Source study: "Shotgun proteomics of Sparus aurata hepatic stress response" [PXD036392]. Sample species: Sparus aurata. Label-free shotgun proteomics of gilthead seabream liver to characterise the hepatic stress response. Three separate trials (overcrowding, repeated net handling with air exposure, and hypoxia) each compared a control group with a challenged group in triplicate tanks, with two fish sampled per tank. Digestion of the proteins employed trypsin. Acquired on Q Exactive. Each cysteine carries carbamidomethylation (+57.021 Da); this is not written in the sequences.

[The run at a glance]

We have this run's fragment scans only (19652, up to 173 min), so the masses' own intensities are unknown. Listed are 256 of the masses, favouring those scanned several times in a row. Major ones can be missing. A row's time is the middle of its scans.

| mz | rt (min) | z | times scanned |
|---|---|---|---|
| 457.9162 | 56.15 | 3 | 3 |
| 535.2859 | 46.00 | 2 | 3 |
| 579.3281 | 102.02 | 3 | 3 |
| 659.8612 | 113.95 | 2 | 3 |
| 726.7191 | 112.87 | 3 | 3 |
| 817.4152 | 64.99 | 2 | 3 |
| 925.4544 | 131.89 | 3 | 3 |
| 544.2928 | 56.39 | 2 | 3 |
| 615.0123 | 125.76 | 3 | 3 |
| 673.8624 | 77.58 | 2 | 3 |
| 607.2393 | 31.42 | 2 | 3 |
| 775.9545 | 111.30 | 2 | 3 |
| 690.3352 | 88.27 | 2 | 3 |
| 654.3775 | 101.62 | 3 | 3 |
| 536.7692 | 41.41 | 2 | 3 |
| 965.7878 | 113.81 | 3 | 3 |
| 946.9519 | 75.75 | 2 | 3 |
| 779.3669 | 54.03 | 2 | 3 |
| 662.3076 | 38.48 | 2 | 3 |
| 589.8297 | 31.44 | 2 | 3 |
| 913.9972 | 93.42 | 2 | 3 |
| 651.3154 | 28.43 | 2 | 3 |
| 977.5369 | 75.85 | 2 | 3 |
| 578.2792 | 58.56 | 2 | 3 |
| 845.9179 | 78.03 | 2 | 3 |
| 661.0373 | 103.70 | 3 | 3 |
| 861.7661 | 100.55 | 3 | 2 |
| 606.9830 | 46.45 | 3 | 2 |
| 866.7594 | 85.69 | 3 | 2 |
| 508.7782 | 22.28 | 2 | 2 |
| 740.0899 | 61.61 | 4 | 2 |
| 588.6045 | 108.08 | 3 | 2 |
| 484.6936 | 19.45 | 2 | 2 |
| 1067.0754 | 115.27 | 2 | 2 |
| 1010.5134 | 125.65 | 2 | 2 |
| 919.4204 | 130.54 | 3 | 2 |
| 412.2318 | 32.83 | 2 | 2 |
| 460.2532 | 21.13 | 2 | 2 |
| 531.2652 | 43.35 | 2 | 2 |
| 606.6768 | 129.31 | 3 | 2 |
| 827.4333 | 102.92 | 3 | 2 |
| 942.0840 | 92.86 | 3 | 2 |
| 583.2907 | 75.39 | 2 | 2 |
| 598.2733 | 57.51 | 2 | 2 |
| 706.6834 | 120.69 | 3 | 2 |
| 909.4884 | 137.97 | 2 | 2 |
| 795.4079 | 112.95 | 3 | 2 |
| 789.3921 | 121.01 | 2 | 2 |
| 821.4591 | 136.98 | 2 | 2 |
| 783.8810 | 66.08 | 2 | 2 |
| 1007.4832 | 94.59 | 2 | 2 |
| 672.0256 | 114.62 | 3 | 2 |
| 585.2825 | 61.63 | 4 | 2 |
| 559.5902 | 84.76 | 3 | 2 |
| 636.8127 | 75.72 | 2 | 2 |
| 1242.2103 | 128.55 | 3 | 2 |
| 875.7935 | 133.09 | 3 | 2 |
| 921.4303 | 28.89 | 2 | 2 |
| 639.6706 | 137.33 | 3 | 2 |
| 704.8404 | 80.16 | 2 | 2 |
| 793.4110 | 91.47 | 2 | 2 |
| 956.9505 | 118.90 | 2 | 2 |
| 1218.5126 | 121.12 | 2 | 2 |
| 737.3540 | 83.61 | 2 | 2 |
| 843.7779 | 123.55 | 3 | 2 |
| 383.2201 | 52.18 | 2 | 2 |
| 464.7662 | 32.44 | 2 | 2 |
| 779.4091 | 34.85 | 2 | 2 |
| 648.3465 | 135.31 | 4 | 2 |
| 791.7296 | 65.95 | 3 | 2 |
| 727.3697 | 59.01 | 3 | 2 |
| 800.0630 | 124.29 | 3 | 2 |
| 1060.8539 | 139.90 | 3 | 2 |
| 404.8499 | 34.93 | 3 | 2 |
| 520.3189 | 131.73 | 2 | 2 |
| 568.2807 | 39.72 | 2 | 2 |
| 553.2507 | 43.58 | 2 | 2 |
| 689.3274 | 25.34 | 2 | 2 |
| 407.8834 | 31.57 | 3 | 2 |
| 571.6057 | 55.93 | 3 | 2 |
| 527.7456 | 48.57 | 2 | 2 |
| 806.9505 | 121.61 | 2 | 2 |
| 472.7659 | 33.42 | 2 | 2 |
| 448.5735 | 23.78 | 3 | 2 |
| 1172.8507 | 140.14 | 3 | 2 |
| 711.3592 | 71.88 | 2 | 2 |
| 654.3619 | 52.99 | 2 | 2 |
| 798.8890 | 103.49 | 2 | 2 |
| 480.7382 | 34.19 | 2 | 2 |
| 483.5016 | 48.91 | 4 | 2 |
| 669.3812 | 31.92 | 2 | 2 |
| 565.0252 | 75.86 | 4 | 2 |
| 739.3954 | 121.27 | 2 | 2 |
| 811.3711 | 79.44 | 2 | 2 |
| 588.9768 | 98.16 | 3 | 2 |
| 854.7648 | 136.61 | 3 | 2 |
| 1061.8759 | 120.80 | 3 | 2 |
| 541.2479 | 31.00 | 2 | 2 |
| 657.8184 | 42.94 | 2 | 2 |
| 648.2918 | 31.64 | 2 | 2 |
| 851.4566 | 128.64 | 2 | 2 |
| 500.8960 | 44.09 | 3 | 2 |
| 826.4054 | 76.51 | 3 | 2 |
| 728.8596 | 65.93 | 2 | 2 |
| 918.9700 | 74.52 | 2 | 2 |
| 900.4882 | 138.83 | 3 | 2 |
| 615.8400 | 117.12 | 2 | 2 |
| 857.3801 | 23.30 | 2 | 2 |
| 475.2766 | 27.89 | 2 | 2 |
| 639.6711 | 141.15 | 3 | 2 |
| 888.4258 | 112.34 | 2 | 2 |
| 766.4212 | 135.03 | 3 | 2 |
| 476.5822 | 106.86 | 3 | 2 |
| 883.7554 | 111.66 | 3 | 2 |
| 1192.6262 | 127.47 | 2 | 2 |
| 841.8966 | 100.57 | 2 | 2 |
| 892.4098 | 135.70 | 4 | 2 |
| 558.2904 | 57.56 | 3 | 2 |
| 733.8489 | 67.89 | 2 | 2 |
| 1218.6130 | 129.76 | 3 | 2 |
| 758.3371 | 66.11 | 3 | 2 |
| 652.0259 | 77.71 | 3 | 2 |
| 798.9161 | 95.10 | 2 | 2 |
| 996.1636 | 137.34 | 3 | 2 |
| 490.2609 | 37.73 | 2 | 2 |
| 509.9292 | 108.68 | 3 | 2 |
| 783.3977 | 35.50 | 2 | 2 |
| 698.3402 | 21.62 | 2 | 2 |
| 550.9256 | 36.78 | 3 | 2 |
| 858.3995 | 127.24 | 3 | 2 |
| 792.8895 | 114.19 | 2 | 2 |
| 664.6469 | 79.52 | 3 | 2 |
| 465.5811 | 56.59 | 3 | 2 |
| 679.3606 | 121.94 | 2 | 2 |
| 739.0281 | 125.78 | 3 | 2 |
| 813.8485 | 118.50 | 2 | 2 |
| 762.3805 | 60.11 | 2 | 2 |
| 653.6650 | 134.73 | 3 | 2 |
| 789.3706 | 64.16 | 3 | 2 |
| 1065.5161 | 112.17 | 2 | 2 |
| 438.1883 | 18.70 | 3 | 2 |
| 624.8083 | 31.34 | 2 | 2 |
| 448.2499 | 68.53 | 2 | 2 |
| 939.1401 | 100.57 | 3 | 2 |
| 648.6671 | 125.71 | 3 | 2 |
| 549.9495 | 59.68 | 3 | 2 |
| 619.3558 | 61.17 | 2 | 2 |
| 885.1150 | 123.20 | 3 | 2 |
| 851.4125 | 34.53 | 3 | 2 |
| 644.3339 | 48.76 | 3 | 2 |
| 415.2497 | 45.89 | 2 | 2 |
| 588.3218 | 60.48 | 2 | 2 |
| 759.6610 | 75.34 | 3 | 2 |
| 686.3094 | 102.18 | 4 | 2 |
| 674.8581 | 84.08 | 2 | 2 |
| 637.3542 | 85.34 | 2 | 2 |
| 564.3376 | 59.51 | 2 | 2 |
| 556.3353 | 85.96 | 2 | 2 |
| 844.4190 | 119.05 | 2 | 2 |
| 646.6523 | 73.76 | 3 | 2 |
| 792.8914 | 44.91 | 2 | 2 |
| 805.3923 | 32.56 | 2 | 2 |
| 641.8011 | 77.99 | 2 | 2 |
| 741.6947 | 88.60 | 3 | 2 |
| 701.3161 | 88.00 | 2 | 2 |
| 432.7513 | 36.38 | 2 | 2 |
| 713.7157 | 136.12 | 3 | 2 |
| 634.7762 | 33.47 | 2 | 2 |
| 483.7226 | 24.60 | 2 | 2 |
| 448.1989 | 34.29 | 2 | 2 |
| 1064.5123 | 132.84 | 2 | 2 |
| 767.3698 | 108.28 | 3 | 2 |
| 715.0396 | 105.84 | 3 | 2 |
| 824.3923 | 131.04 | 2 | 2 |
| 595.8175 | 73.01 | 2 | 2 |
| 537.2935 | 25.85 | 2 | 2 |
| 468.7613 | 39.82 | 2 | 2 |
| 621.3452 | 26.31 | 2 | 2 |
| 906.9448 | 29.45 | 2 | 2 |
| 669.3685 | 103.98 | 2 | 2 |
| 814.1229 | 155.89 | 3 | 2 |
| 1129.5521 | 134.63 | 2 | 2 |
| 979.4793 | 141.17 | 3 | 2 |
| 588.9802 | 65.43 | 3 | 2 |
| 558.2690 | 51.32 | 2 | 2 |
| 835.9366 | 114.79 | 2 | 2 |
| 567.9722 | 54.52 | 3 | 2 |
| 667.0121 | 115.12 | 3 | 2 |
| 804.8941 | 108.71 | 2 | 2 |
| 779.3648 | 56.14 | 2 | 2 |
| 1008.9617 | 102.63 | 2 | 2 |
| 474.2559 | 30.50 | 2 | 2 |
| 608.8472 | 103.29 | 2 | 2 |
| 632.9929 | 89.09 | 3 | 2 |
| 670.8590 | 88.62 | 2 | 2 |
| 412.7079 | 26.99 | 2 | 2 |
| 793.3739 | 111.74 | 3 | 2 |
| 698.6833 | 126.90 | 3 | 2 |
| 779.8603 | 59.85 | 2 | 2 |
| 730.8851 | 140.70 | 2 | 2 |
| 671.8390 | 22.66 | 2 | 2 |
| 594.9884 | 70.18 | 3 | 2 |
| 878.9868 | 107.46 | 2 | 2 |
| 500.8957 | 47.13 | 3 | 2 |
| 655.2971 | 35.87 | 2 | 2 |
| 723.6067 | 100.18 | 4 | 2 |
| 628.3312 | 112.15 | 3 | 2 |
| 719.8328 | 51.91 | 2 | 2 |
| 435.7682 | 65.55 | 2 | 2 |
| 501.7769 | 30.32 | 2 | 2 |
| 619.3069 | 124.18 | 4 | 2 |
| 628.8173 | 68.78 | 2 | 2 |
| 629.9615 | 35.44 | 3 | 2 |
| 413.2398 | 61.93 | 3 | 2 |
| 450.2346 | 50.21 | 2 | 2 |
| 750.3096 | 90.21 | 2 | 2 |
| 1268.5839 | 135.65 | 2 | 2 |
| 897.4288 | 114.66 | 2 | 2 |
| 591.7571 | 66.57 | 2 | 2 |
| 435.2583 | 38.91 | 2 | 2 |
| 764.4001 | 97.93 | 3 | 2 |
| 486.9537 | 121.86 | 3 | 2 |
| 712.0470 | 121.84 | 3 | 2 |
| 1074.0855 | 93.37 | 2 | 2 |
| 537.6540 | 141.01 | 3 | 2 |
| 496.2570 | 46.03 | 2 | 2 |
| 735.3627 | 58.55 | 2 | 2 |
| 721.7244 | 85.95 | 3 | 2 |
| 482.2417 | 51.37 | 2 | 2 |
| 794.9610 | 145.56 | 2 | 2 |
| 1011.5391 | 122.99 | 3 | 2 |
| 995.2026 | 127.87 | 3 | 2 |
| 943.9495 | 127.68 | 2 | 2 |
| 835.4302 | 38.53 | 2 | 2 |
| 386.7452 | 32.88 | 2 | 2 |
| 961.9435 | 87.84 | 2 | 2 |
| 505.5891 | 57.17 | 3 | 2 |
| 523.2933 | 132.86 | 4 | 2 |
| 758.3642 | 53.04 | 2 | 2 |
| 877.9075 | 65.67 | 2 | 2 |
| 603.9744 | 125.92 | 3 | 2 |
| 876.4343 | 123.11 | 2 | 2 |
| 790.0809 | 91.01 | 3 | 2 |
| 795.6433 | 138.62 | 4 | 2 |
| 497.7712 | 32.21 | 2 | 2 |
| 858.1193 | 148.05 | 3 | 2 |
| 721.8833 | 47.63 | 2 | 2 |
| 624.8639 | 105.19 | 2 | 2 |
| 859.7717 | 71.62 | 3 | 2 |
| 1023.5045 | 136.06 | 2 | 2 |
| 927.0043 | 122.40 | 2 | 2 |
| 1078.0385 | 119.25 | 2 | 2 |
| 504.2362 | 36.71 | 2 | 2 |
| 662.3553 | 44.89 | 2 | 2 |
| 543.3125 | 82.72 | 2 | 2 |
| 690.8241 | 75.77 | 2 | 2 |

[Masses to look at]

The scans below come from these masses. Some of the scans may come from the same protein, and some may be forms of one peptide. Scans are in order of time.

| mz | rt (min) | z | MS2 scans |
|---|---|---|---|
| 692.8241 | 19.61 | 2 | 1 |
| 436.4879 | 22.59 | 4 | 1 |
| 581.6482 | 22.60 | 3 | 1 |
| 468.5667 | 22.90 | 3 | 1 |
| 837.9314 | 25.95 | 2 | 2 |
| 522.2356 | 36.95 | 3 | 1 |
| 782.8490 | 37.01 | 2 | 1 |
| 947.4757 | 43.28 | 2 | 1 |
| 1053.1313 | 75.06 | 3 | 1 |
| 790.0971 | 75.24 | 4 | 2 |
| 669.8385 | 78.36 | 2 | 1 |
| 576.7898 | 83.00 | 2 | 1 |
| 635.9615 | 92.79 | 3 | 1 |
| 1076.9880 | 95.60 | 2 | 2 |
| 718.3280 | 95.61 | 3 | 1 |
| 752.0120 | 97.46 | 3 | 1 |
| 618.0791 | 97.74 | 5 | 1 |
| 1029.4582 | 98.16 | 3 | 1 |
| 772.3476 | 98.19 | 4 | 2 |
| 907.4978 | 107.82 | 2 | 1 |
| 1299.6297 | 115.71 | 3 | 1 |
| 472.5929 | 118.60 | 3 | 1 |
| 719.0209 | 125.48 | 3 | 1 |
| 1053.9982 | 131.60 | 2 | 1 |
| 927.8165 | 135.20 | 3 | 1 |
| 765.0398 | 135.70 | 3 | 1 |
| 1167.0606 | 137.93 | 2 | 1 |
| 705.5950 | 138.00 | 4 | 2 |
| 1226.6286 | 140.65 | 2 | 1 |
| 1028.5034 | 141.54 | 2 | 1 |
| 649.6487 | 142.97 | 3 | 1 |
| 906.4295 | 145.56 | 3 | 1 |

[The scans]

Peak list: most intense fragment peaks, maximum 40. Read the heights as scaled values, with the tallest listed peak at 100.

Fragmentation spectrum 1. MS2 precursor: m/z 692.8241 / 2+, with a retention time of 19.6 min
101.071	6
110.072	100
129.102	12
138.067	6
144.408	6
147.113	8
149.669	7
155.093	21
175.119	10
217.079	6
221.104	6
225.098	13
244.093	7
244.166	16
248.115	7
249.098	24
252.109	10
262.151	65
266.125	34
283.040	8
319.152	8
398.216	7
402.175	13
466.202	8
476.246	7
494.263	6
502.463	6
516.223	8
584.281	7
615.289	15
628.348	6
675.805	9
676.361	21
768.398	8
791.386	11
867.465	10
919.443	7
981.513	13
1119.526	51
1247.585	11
Top hit: HQAEQDTVVDSR
Confidence: 0.99
From: Thyroxine-binding globulin (LOC115581111, A0A671VW10)
Fragment ions: 110.072 [imm. H] | 262.151 [y2] | 1119.526 [y10] | 266.125 [b2] | 249.098 [b2-NH3] | 676.361 [y6] | 615.289 [y11-H2O++] | 791.386 [y7] | 1247.585 [y11] | 175.119 [y1] | 319.152 [b3-H2O] | 466.202 [b4] | 244.093 [int QD] | 248.115 [b2-H2O] | 919.443 [y8] | 476.246 [y4] | 101.071 [imm. Q]

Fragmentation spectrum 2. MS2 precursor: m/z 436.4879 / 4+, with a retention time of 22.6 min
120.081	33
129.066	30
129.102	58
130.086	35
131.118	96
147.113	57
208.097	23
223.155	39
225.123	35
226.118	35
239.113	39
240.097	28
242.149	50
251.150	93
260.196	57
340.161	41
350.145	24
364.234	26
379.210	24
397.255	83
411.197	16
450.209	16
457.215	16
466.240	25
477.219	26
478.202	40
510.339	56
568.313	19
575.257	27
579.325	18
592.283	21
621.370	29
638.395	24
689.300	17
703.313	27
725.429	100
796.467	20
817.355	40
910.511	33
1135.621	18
Top hit: LQQTHPQNASQIHLK
Confidence: 0.99
From: Spectrin alpha chain, non-erythrocytic 1 (SPTAN1, A0A671Y1M2)
Fragment ions: 725.429 [y6] | 251.150 [int IH] | 397.255 [y3] | 129.102 [y1-H2O] | 260.196 [y2] | 147.113 [y1] | 510.339 [y4] | 242.149 [b2] | 340.161 [int PQN] | 223.155 [int IH-CO] | 239.113 [int TH] | 225.123 [b2-NH3] | 226.118 [int PQ] | 130.086 [y1-NH3] | 910.511 [y8] | 621.370 [y5-NH3] | 477.219 [int HPQN] | 364.234 [int IHL] | 466.240 [int SQIH] | 638.395 [y5] | 379.210 [y10+++] | 796.467 [y7] | 568.313 [y10++] | 1135.621 [y10] | 411.197 [int PQNA]

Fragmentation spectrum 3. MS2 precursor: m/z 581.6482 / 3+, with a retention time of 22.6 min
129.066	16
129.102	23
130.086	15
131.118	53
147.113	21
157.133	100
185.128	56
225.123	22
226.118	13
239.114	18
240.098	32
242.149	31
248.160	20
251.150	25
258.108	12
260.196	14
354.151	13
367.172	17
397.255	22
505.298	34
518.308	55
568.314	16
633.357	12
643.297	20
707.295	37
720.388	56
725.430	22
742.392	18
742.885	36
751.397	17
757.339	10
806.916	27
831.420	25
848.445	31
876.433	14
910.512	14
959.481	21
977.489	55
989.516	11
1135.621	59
Same neutral mass as scan 2, in a different charge state and at about the same time. Shared peaks include scan 2's b2, y1, y2, y3, y6, y8, y10 and y10++.
Top hit: LQQTHPQNASQIHLK
Confidence: 0.99
From: Spectrin alpha chain, non-erythrocytic 1 (SPTAN1, A0A671Y1M2)
Fragment ions: 1135.621 [y10] | 742.885 [y13-NH3++] | 242.149 [b2] | 806.916 [y14-NH3++] | 129.102 [y1-H2O] | 725.430 [y6] | 397.255 [y3] | 225.123 [b2-NH3] | 147.113 [y1] | 742.392 [y13-H2O++] | 367.172 [int QTH] | 751.397 [y13++] | 568.314 [y10++] | 130.086 [y1-NH3] | 260.196 [y2] | 910.512 [y8]

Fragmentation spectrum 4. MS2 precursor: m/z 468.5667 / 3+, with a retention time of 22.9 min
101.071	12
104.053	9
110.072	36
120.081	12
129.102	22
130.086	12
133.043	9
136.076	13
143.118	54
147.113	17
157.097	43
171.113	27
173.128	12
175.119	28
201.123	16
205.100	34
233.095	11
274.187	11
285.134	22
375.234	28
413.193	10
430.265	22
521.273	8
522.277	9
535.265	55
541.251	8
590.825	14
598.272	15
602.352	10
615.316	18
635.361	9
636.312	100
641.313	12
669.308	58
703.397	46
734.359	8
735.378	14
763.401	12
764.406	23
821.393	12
Top hit: FHQGAGAVTCTVR
Confidence: 0.99
From: Hydroxyacid-oxoacid transhydrogenase, mitochondrial (ADHFE1, A0A671TVC4)
Fragment ions: 636.312 [y5] | 669.308 [b7] | 535.265 [y4] | 143.118 [int AV-CO] | 110.072 [imm. H] | 375.234 [y3] | 175.119 [y1] | 171.113 [int AV] | 285.134 [b2] | 201.123 [int VT] | 598.272 [b6] | 735.378 [y6] | 173.128 [int VT-CO] | 101.071 [imm. Q] | 120.081 [imm. F] | 641.313 [a7] | 274.187 [y2] | 413.193 [b3] | 133.043 [imm. C(cam)] | 541.251 [b5]

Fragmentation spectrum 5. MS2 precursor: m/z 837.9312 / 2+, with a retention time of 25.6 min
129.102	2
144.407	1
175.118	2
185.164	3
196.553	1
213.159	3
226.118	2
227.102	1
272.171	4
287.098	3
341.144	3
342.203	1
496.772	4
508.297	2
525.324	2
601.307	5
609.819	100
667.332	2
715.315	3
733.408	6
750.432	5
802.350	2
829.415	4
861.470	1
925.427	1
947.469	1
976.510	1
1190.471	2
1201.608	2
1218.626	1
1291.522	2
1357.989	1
Top hit: VLEDPENQPQPRPR
Confidence: 0.99
From: Methanethiol oxidase (SELENBP1, A0A671U4Y0)
Fragment ions: 609.819 [y10++] | 733.408 [y6-NH3] | 601.307 [y10-NH3++] | 750.432 [y6] | 272.171 [y2] | 496.772 [y8++] | 829.415 [prec-NH3++] | 213.159 [b2] | 185.164 [a2] | 341.144 [int PEN] | 525.324 [y4] | 667.332 [y11++] | 1201.608 [y10-NH3] | 508.297 [y4-NH3] | 175.118 [y1] | 226.118 [int QP] | 1218.626 [y10] | 227.102 [int PE] | 861.470 [y7-NH3] | 925.427 [b8] | 342.203 [b3]

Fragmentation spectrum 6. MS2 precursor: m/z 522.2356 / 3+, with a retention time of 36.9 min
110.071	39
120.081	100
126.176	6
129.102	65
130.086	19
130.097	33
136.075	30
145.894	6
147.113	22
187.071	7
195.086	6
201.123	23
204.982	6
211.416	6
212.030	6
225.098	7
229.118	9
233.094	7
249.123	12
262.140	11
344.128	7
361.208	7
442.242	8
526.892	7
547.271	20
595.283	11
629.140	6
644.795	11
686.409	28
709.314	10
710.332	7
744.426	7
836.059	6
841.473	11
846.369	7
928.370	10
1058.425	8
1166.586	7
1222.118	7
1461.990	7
Top hit: FEGRDYSYGEVDK
Confidence: 0.99
From: long-chain-fatty-acid--CoA ligase (zgc:101540, A0A671VW23)
Fragment ions: 120.081 [imm. F] | 129.102 [y1-H2O] | 136.075 [imm. Y] | 201.123 [int EV-CO] | 147.113 [y1] | 547.271 [y5] | 130.086 [y1-NH3] | 249.123 [a2] | 262.140 [y2] | 644.795 [y11++] | 709.314 [y12++] | 229.118 [int EV] | 1058.425 [b9-NH3] | 710.332 [y6] | 187.071 [int EG] | 361.208 [y3]

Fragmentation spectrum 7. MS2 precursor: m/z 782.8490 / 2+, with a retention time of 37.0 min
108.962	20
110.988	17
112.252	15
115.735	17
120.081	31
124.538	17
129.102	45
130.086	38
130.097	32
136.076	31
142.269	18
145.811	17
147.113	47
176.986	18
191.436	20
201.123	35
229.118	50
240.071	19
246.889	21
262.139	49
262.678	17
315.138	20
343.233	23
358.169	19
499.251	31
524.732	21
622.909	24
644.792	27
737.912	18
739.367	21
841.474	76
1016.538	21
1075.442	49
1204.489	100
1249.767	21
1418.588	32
The same neutral mass as scan 6, in a different charge state and at about the same time. Recurring here: that scan's y1, y2 and y11++.
Top hit: FEGRDYSYGEVDK
Confidence: 0.90
From: long-chain-fatty-acid--CoA ligase (zgc:101540, A0A671VW23)
Fragment ions: 1204.489 [b10] | 262.139 [y2] | 1075.442 [b9] | 147.113 [y1] | 129.102 [y1-H2O] | 130.086 [y1-NH3] | 1418.588 [b12] | 120.081 [imm. F] | 136.076 [imm. Y] | 644.792 [y11++]

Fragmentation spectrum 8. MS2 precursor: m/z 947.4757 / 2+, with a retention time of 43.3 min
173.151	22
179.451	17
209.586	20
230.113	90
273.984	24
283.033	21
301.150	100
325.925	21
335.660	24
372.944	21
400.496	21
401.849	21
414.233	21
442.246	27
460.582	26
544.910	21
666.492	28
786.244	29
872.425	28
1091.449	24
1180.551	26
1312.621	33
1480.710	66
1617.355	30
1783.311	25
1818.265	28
Top hit: unknown

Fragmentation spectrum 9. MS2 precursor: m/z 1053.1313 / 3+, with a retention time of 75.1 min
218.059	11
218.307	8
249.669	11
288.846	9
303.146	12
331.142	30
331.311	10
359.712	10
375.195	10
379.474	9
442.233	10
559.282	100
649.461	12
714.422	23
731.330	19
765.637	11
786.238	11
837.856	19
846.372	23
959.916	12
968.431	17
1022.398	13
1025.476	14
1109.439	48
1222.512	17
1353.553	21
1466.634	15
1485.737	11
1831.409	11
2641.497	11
Top hit: CGLANPHTTHCLGSGQIMISCMGDPSGNGK
Confidence: 0.90
From: Methanethiol oxidase (SELENBP1, A0A671U4Y0)
Fragment ions: 559.282 [y6] | 1109.439 [y11] | 331.142 [b3] | 846.372 [b16++] | 1353.553 [y13] | 837.856 [b16-NH3++] | 731.330 [y8] | 1222.512 [y12] | 968.431 [b18++] | 1466.634 [y14] | 1022.398 [y10] | 959.916 [b18-NH3++] | 303.146 [a3] | 218.059 [b2] | 375.195 [y4]

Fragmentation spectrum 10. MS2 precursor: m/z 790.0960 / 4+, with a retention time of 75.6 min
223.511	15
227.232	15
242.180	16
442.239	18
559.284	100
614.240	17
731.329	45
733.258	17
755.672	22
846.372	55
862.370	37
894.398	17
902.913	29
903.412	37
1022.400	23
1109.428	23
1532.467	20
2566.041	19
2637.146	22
Same neutral mass as scan 9, in a different charge state. Shared peaks include that scan's b16++, y6, y8, y10 and y11.
Top hit: CGLANPHTTHCLGSGQIMISCMGDPSGNGK
Confidence: 0.60
From: Methanethiol oxidase (SELENBP1, A0A671U4Y0), if the peptide is right
Fragment ions: 559.284 [y6] | 846.372 [b16++] | 731.329 [y8] | 903.412 [b17++ isotope] | 862.370 [y9] | 902.913 [b17++] | 1109.428 [y11] | 1022.400 [y10] | 894.398 [b17-NH3++]

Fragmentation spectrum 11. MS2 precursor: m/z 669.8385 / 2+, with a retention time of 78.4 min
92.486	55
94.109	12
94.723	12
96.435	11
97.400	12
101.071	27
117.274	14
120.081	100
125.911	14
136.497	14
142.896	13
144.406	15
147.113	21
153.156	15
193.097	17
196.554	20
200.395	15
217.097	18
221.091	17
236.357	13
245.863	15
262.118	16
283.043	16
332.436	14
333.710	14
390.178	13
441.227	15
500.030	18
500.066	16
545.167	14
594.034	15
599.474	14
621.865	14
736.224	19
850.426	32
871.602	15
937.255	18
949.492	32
Top hit: FNQVLEQFGEK
Confidence: 0.90
From: 26S proteasome non-ATPase regulatory subunit 3 (PSMD3, A0A671WHM3)
Fragment ions: 120.081 [imm. F] | 850.426 [y7] | 949.492 [y8] | 101.071 [imm. Q] | 147.113 [y1] | 262.118 [b2] | 390.178 [b3]

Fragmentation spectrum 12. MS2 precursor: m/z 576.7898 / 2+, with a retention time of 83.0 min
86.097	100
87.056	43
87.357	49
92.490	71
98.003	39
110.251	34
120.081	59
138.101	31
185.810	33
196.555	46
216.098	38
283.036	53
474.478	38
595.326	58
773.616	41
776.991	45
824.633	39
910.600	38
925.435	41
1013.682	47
Top hit: NTDNILFMGK
Confidence: 0.60
From: a variant or close relative of Thyroxine-binding globulin (LOC115581111, A0A671VW10), if the peptide is right
Fragment ions: 86.097 [imm. L/I] | 120.081 [imm. F] | 595.326 [y5] | 87.056 [a1] | 216.098 [b2]

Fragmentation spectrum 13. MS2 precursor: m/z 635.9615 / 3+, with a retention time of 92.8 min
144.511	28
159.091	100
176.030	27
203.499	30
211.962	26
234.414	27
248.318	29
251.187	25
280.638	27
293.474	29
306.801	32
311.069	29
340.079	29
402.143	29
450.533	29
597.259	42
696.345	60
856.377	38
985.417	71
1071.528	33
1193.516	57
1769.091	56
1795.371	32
Top hit: EAWNLVAHECPNYFR
Confidence: 0.90
From: Aldo-keto reductase family 7, member A3 (aflatoxin aldehyde reductase) (AKR7L, A0A671VY32)
Fragment ions: 159.091 [imm. W] | 985.417 [y7] | 696.345 [y5] | 1193.516 [y9] | 597.259 [y9++] | 856.377 [y6]

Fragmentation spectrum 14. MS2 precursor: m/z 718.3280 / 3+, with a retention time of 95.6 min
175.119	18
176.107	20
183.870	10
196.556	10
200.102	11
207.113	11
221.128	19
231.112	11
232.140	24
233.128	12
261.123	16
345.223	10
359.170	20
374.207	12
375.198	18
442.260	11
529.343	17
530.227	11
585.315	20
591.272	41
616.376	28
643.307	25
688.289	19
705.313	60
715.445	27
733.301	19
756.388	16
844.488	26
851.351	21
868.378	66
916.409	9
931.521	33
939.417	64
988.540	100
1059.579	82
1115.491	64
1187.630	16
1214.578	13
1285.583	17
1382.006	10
Top hit: LPGDPYLEDDVAYNSEAER
Confidence: 0.99
From: Metalloendopeptidase (LOC115586110, A0A671XG76)
Fragment ions: 868.378 [y7] | 939.417 [y8] | 1115.491 [b10] | 705.313 [y6] | 591.272 [y5] | 643.307 [b6] | 851.351 [y7-NH3] | 733.301 [int PYLEDD] | 688.289 [y6-NH3] | 175.119 [y1] | 375.198 [y3] | 1285.583 [b12] | 756.388 [b7] | 261.123 [int PY] | 374.207 [int PYL] | 233.128 [int PY-CO] | 530.227 [int PGDPY]

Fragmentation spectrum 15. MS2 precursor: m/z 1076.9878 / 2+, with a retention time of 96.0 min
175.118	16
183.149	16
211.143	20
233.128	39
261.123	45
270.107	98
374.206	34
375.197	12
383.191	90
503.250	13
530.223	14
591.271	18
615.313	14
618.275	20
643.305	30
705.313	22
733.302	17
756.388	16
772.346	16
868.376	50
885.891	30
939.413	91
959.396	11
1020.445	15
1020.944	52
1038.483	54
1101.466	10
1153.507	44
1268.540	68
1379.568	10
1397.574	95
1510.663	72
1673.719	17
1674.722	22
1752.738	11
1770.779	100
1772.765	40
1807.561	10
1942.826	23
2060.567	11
The same neutral mass as scan 14, in a different charge state and at about the same time. Shared peaks include scan 14's b6, b7, y1, y3, y5, y6, y7 and y8.
Top hit: LPGDPYLEDDVAYNSEAER
Confidence: 0.99
From: Metalloendopeptidase (LOC115586110, A0A671XG76)
Fragment ions: 1770.779 [y15] | 270.107 [int PGD] | 1397.574 [y12] | 939.413 [y8] | 383.191 [b4] | 1510.663 [y13] | 1268.540 [y11] | 1038.483 [y9] | 868.376 [y7] | 261.123 [int PY] | 1153.507 [y10] | 233.128 [int PY-CO] | 374.206 [int PYL] | 885.891 [y15++] | 643.305 [b6] | 1942.826 [y17] | 705.313 [y6] | 1674.722 [y14 isotope] | 211.143 [b2] | 618.275 [int PYLED] | 591.271 [y5] | 733.302 [int PYLEDD] | 1673.719 [y14] | 183.149 [a2] | 175.118 [y1] | 756.388 [b7] | 1020.445 [y18++] | 530.223 [int PGDPY] | 615.313 [a6] | 503.250 [int PYLE] | 375.197 [y3] | 1379.568 [y12-H2O]

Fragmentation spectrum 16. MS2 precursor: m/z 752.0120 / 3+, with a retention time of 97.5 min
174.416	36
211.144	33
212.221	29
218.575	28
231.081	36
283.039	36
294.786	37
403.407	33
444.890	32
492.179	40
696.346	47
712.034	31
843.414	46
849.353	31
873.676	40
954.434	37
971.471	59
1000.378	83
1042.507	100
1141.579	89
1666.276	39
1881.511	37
Top hit: CHETTNQEIVAQFNYPFR
Confidence: 0.90
From: Synaptophysin like 2 (SYPL2, A0A671TK32)
Fragment ions: 1042.507 [y8] | 1141.579 [y9] | 1000.378 [b8] | 971.471 [y7] | 696.346 [y5] | 843.414 [y6] | 492.179 [b8-NH3++]

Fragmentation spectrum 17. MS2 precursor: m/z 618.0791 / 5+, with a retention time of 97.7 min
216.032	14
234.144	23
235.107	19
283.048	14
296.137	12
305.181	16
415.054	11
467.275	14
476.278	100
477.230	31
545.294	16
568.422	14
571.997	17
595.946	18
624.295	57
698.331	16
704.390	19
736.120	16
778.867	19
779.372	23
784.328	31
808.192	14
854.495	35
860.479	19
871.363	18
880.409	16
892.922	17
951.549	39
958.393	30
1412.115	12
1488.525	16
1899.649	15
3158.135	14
Top hit: LPMPNLRDELHHSGWNACSSCFGDASK
Confidence: 0.90
From: Methanethiol oxidase (SELENBP1, A0A671U4Y0)
Fragment ions: 624.295 [y6] | 784.328 [y7] | 477.230 [y5] | 958.393 [y9] | 234.144 [y2] | 871.363 [y8] | 305.181 [y3]

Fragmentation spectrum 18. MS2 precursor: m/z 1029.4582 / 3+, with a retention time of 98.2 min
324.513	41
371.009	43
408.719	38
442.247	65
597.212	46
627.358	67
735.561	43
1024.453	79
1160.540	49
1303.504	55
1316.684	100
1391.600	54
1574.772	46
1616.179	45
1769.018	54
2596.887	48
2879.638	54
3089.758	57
Top hit: LPMPNLRDELHHSGWNACSSCFGDASK
Confidence: 0.60
From: Methanethiol oxidase (SELENBP1, A0A671U4Y0), if the peptide is right
Fragment ions: 1316.684 [b11] | 1303.504 [y12] | 1391.600 [b24++]

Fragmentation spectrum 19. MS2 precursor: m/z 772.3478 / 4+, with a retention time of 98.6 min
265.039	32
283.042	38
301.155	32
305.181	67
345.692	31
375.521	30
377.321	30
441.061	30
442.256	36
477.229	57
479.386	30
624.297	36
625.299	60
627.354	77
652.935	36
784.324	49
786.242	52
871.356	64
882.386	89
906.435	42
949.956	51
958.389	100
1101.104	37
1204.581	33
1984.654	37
The same neutral mass as scan 17, at another charge. The peaks in common include scan 17's y3, y5, y6, y7, y8 and y9.
Top hit: LPMPNLRDELHHSGWNACSSCFGDASK
Confidence: 0.60
From: Methanethiol oxidase (SELENBP1, A0A671U4Y0), if the peptide is right
Fragment ions: 958.389 [y9] | 305.181 [y3] | 871.356 [y8] | 477.229 [y5] | 784.324 [y7] | 624.297 [y6]

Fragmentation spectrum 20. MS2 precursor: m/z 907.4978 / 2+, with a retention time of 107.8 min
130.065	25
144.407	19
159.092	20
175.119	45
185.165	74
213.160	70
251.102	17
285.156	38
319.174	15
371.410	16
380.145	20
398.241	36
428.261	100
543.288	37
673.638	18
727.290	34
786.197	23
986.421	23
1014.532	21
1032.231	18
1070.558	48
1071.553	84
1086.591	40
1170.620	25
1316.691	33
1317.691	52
Top hit: LVGQVFVGGSVIN(deam)DGPVR
Confidence: 0.98
From: Methanethiol oxidase (SELENBP1, A0A671U4Y0)
Fragment ions: 428.261 [y4] | 1071.553 [y11] | 185.165 [a2] | 213.160 [b2] | 1317.691 [y13] | 175.119 [y1] | 285.156 [int VGQ] | 543.288 [y5] | 398.241 [b4] | 1170.620 [y12] | 1014.532 [y10]

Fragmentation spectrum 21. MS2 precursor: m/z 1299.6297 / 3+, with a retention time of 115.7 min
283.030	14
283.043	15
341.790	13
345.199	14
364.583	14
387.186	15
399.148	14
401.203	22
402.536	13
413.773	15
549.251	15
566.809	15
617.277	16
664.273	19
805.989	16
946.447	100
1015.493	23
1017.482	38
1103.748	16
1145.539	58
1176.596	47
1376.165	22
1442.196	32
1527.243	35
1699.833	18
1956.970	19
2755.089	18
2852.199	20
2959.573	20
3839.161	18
Top hit: VASELESEGLMAEEAPAVQAQQQELLGAAPGKDEADSK
Confidence: 0.60
From: Spectrin alpha chain, non-erythrocytic 1 (SPTAN1, A0A671Y1M2), if the peptide is right
Fragment ions: 946.447 [y9] | 1145.539 [y12] | 1017.482 [y10] | 1015.493 [b10] | 401.203 [int ASEL] | 1376.165 [y27++] | 664.273 [y6] | 387.186 [b4] | 549.251 [y5]

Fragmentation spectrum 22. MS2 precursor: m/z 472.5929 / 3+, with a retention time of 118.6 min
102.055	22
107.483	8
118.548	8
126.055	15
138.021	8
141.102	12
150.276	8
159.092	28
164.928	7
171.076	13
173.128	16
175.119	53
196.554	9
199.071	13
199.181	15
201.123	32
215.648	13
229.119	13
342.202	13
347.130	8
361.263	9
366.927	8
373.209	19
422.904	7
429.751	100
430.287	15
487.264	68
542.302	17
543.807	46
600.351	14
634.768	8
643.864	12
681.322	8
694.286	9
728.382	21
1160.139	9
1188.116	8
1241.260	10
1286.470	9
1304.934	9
Top hit: ESLLDLWEVRR
Confidence: 0.99
From: Spectrin alpha chain, non-erythrocytic 1 (SPTAN1, A0A671Y1M2)
Fragment ions: 429.751 [y6++] | 487.264 [y7++] | 175.119 [y1] | 543.807 [y8++] | 201.123 [int SL] | 159.092 [imm. W] | 102.055 [a1] | 728.382 [y5-NH3] | 373.209 [y5++] | 542.302 [y4-NH3] | 173.128 [int SL-CO] | 430.287 [y3] | 600.351 [y9++] | 342.202 [int LLD] | 215.648 [y3++] | 229.119 [int LD] | 199.071 [b2-H2O] | 643.864 [y10++]

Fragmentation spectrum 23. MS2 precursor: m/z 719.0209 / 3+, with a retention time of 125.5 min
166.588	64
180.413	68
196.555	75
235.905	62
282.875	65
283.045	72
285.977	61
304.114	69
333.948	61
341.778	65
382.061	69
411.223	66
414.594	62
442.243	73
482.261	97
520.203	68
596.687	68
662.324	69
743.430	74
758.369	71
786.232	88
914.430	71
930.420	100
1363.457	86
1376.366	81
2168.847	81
Top hit: no peptide assigned

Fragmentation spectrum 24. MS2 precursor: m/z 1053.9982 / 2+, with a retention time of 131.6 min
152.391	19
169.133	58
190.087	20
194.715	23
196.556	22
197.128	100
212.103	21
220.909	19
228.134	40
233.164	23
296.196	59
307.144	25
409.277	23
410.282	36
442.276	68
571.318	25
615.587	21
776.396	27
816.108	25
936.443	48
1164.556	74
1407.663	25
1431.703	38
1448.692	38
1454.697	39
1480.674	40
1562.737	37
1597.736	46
Top hit: GIGMWNGNILDYSDEPVAR
Confidence: 0.90
From: Di-N-acetylchitobiase (CTBS, A0A671YW26)
Fragment ions: 1164.556 [y10] | 442.276 [y4] | 936.443 [y8] | 228.134 [b3] | 1448.692 [y13] | 1562.737 [y14] | 571.318 [y5]

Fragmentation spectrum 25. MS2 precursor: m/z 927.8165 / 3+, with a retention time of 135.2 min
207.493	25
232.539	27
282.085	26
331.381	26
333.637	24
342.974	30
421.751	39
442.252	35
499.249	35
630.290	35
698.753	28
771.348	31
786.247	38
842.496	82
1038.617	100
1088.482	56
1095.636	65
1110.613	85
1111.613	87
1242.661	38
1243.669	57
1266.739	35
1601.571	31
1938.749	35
Top hit: VVAYHVSGCDPSIMGIGPVPAITEALK
Confidence: 0.60
From: Acetyl-CoA acyltransferase 2 (ACAA2, A0A671TJ96), if the peptide is right
Fragment ions: 1038.617 [y10] | 842.496 [y8] | 1095.636 [y11] | 1088.482 [b10] | 421.751 [y8++]

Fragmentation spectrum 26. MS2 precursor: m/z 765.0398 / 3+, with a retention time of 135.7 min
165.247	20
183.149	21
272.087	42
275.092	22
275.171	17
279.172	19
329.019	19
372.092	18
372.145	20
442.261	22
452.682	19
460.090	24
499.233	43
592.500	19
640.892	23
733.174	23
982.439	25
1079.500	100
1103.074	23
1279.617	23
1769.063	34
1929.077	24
Top hit: DSSLPLCQISLPSFEQSEQK
Confidence: 0.60
From: Starch-binding domain-containing protein 1 (stbd1, A0A671W389), if the peptide is right
Fragment ions: 1079.500 [y9] | 499.233 [int PLCQ] | 272.087 [b3-H2O] | 982.439 [y8] | 1279.617 [y11] | 275.171 [y2]

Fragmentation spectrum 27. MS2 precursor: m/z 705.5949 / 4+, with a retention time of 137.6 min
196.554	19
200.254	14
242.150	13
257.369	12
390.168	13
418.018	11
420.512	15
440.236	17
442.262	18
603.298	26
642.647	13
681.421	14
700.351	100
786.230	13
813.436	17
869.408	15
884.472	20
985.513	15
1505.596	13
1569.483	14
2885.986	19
Top hit: VAANSGFDVLCHALESYTALPYHQR
Confidence: 0.90
From: Hydroxyacid-oxoacid transhydrogenase, mitochondrial (ADHFE1, A0A671TVC4)
Fragment ions: 700.351 [y5] | 603.298 [y4] | 884.472 [y7] | 813.436 [y6] | 440.236 [y3] | 985.513 [y8] | 242.150 [b3]

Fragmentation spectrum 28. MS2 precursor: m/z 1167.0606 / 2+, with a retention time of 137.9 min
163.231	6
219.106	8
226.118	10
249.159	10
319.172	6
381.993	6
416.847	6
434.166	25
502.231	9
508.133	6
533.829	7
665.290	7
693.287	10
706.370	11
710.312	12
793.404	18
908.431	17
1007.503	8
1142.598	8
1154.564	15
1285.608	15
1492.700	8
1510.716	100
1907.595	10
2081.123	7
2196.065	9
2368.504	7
Top hit: IYFGNDIPQMFVDSGSAGSSIK
Confidence: 0.90
From: ER lipid raft associated 2 (ERLIN2, A0A671XQF7)
Fragment ions: 1510.716 [y15] | 434.166 [int FGND] | 793.404 [y9] | 908.431 [y10] | 1154.564 [y12] | 1285.608 [y13] | 710.312 [b6] | 706.370 [y8] | 249.159 [a2] | 693.287 [b6-NH3] | 226.118 [int PQ] | 1492.700 [y15-H2O] | 1007.503 [y11]

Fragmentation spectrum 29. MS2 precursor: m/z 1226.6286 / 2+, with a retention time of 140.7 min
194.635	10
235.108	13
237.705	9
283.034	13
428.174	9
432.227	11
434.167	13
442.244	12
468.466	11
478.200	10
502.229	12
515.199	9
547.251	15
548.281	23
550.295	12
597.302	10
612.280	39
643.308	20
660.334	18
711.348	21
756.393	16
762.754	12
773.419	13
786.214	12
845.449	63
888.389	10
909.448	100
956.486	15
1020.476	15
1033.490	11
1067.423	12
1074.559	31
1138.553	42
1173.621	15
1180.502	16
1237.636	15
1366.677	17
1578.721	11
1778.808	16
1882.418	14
Top hit: LLDFGNLSNLQVTQPTVGM(ox)NFK
Confidence: 0.90
From: Small ribosomal subunit protein eS17 (RPS17, A0A671TLV1)
Fragment ions: 909.448 [y8] | 845.449 [y8-CH4SO] | 1138.553 [y10] | 612.280 [y5] | 1074.559 [y10-CH4SO] | 548.281 [y5-CH4SO] | 711.348 [y6] | 643.308 [b6-NH3] | 660.334 [b6] | 756.393 [b7-NH3] | 1173.621 [y11-CH4SO] | 1020.476 [y9-NH3] | 956.486 [b9-H2O] | 773.419 [b7] | 434.167 [int DFGN] | 502.229 [int PTVGM(ox)]

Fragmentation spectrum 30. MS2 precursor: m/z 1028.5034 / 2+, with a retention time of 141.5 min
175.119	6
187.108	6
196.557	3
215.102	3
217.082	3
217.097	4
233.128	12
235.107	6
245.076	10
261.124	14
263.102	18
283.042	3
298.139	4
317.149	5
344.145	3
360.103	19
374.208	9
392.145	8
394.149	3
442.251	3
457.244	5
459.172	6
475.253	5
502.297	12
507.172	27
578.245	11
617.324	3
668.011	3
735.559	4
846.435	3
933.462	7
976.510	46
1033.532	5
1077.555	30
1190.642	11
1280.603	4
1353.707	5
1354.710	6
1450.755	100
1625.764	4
Top hit: FDEDVPYLTPYVDEVVR
Confidence: 0.99
From: Cytochrome b-c1 complex subunit 7 (UQCRB, A0A0F6MX25)
Fragment ions: 1450.755 [y12] | 976.510 [y8] | 1077.555 [y9] | 507.172 [b4] | 360.103 [int DED] | 263.102 [b2] | 261.124 [int PY] | 502.297 [y4] | 233.128 [int PY-CO] | 1190.642 [y10] | 245.076 [int DE] | 374.208 [int PYL] | 392.145 [b3] | 235.107 [a2] | 175.119 [y1] | 1354.710 [y11 isotope] | 459.172 [int DEDV] | 187.108 [int DV-CO] | 475.253 [int PYLT] | 1353.707 [y11] | 344.145 [int EDV] | 215.102 [int DV] | 617.324 [y5] | 217.082 [int DE-CO]

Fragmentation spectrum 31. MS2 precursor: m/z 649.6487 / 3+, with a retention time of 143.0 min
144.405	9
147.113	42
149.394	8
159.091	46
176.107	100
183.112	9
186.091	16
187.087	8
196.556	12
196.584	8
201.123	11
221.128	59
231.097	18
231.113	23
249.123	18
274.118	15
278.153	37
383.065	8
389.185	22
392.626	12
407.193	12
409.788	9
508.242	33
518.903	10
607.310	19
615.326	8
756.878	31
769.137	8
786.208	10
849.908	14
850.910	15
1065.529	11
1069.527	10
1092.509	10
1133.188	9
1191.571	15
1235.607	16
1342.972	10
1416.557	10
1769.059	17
Top hit: FTADFRDLTSWVTEMK
Confidence: 0.90
From: Spectrin alpha chain, non-erythrocytic 1 (SPTAN1, A0A671Y1M2)
Fragment ions: 221.128 [a2] | 159.091 [imm. W] | 147.113 [y1] | 278.153 [y2] | 508.242 [y4] | 756.878 [y12++] | 231.113 [b2-H2O] | 389.185 [y3-H2O] | 607.310 [y5] | 231.097 [int TE] | 249.123 [b2] | 1191.571 [y10-H2O] | 274.118 [int SW] | 849.908 [y14++] | 407.193 [y3] | 201.123 [int VT] | 183.112 [int VT-H2O]

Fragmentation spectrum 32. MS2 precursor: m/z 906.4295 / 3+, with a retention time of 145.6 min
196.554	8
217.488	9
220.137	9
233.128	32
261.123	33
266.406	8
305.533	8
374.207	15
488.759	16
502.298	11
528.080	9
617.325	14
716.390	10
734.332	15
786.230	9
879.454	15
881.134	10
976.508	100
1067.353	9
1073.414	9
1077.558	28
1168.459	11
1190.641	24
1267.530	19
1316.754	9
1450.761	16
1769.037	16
Relative to scan 30, the neutral mass is about 661.27 Da heavier. Shared peaks include scan 30's y4, y5, y8, y9, y10 and y12. Moved by the same mass: that scan's b4 to 1168.459 (b9 here).
Top hit: DMWTKFDEDVPYLTPYVDEVVR
Confidence: 0.90
From: Cytochrome b-c1 complex subunit 7 (UQCRB, A0A0F6MX25)
Fragment ions: 976.508 [y8] | 261.123 [int PY] | 233.128 [int PY-CO] | 1077.558 [y9] | 1190.641 [y10] | 1267.530 [b10] | 1450.761 [y12] | 488.759 [y8++] | 374.207 [int PYL] | 879.454 [y7] | 617.325 [y5] | 1168.459 [b9] | 502.298 [y4] | 716.390 [y6]

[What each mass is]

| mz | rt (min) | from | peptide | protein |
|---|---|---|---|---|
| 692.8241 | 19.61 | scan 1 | HQAEQDTVVDSR | Thyroxine-binding globulin (A0A671VW10) |
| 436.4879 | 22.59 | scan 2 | LQQTHPQNASQIHLK | SPTAN1 |
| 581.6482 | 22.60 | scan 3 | LQQTHPQNASQIHLK | SPTAN1 |
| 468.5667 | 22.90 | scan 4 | FHQGAGAVTCTVR | ADHFE1 |
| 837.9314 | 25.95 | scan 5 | VLEDPENQPQPRPR | SELENBP1 |
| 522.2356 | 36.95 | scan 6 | FEGRDYSYGEVDK | long-chain-fatty-acid--CoA ligase (A0A671VW23) |
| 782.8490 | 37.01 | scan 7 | FEGRDYSYGEVDK | long-chain-fatty-acid--CoA ligase (A0A671VW23) |
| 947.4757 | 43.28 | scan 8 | unassigned | - |
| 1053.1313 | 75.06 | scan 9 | CGLANPHTTHCLGSGQIMISCMGDPSGNGK | SELENBP1 |
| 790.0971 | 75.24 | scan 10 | CGLANPHTTHCLGSGQIMISCMGDPSGNGK (uncertain) | SELENBP1, if the peptide is right |
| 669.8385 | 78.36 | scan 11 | FNQVLEQFGEK | PSMD3 |
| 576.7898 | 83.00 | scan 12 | NTDNILFMGK (uncertain) | a variant or close relative of Thyroxine-binding globulin (A0A671VW10), if the peptide is right |
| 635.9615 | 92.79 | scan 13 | EAWNLVAHECPNYFR | AKR7L |
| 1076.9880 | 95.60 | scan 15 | LPGDPYLEDDVAYNSEAER | Metalloendopeptidase (A0A671XG76) |
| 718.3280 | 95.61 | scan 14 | LPGDPYLEDDVAYNSEAER | Metalloendopeptidase (A0A671XG76) |
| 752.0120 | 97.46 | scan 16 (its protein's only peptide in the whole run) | CHETTNQEIVAQFNYPFR | SYPL2 (rests on one peptide) |
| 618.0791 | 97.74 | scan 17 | LPMPNLRDELHHSGWNACSSCFGDASK | SELENBP1 |
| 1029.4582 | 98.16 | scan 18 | LPMPNLRDELHHSGWNACSSCFGDASK (uncertain) | SELENBP1, if the peptide is right |
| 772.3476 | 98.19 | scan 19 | LPMPNLRDELHHSGWNACSSCFGDASK (uncertain) | SELENBP1, if the peptide is right |
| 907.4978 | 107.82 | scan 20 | LVGQVFVGGSVIN(deam)DGPVR | SELENBP1 |
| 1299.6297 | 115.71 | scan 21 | VASELESEGLMAEEAPAVQAQQQELLGAAPGKDEADSK (uncertain) | SPTAN1, if the peptide is right |
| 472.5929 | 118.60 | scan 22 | ESLLDLWEVRR | SPTAN1 |
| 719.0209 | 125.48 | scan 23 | unassigned | - |
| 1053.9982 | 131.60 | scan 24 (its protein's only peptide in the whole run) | GIGMWNGNILDYSDEPVAR | CTBS (rests on one peptide) |
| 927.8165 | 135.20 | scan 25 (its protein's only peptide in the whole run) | VVAYHVSGCDPSIMGIGPVPAITEALK (uncertain) | ACAA2, if the peptide is right (rests on one peptide) |
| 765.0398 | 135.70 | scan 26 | DSSLPLCQISLPSFEQSEQK (uncertain) | stbd1, if the peptide is right |
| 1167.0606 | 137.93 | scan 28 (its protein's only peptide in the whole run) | IYFGNDIPQMFVDSGSAGSSIK | ERLIN2 (rests on one peptide) |
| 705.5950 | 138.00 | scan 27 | VAANSGFDVLCHALESYTALPYHQR | ADHFE1 |
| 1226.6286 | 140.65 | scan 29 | LLDFGNLSNLQVTQPTVGM(ox)NFK | RPS17 |
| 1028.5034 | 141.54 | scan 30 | FDEDVPYLTPYVDEVVR | UQCRB |
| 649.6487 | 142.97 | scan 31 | FTADFRDLTSWVTEMK | SPTAN1 |
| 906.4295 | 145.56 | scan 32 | DMWTKFDEDVPYLTPYVDEVVR | UQCRB |

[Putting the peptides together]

- Scans 2, 3, 22 and 31: 3 peptides of Spectrin alpha chain, non-erythrocytic 1 (SPTAN1, A0A671Y1M2). These scans cover residues 321-335, 366-381 and 450-460 of its 2481 residues. Scan 21 may belong here too.
- Scans 4 and 27: 2 peptides of Hydroxyacid-oxoacid transhydrogenase, mitochondrial (ADHFE1, A0A671TVC4). These scans cover residues 61-73 and 267-291 of its 499 residues.
- Scans 5, 9, 17 and 20: 4 peptides of Methanethiol oxidase (SELENBP1, A0A671U4Y0). These scans cover residues 63-89, 131-160 and 333-364 of its 460 residues. Scans 10, 18 and 19 may belong here too.
- Scans 30 and 32: 2 peptides of Cytochrome b-c1 complex subunit 7 (UQCRB, A0A0F6MX25). These scans cover residues 78-99 of its 110 residues.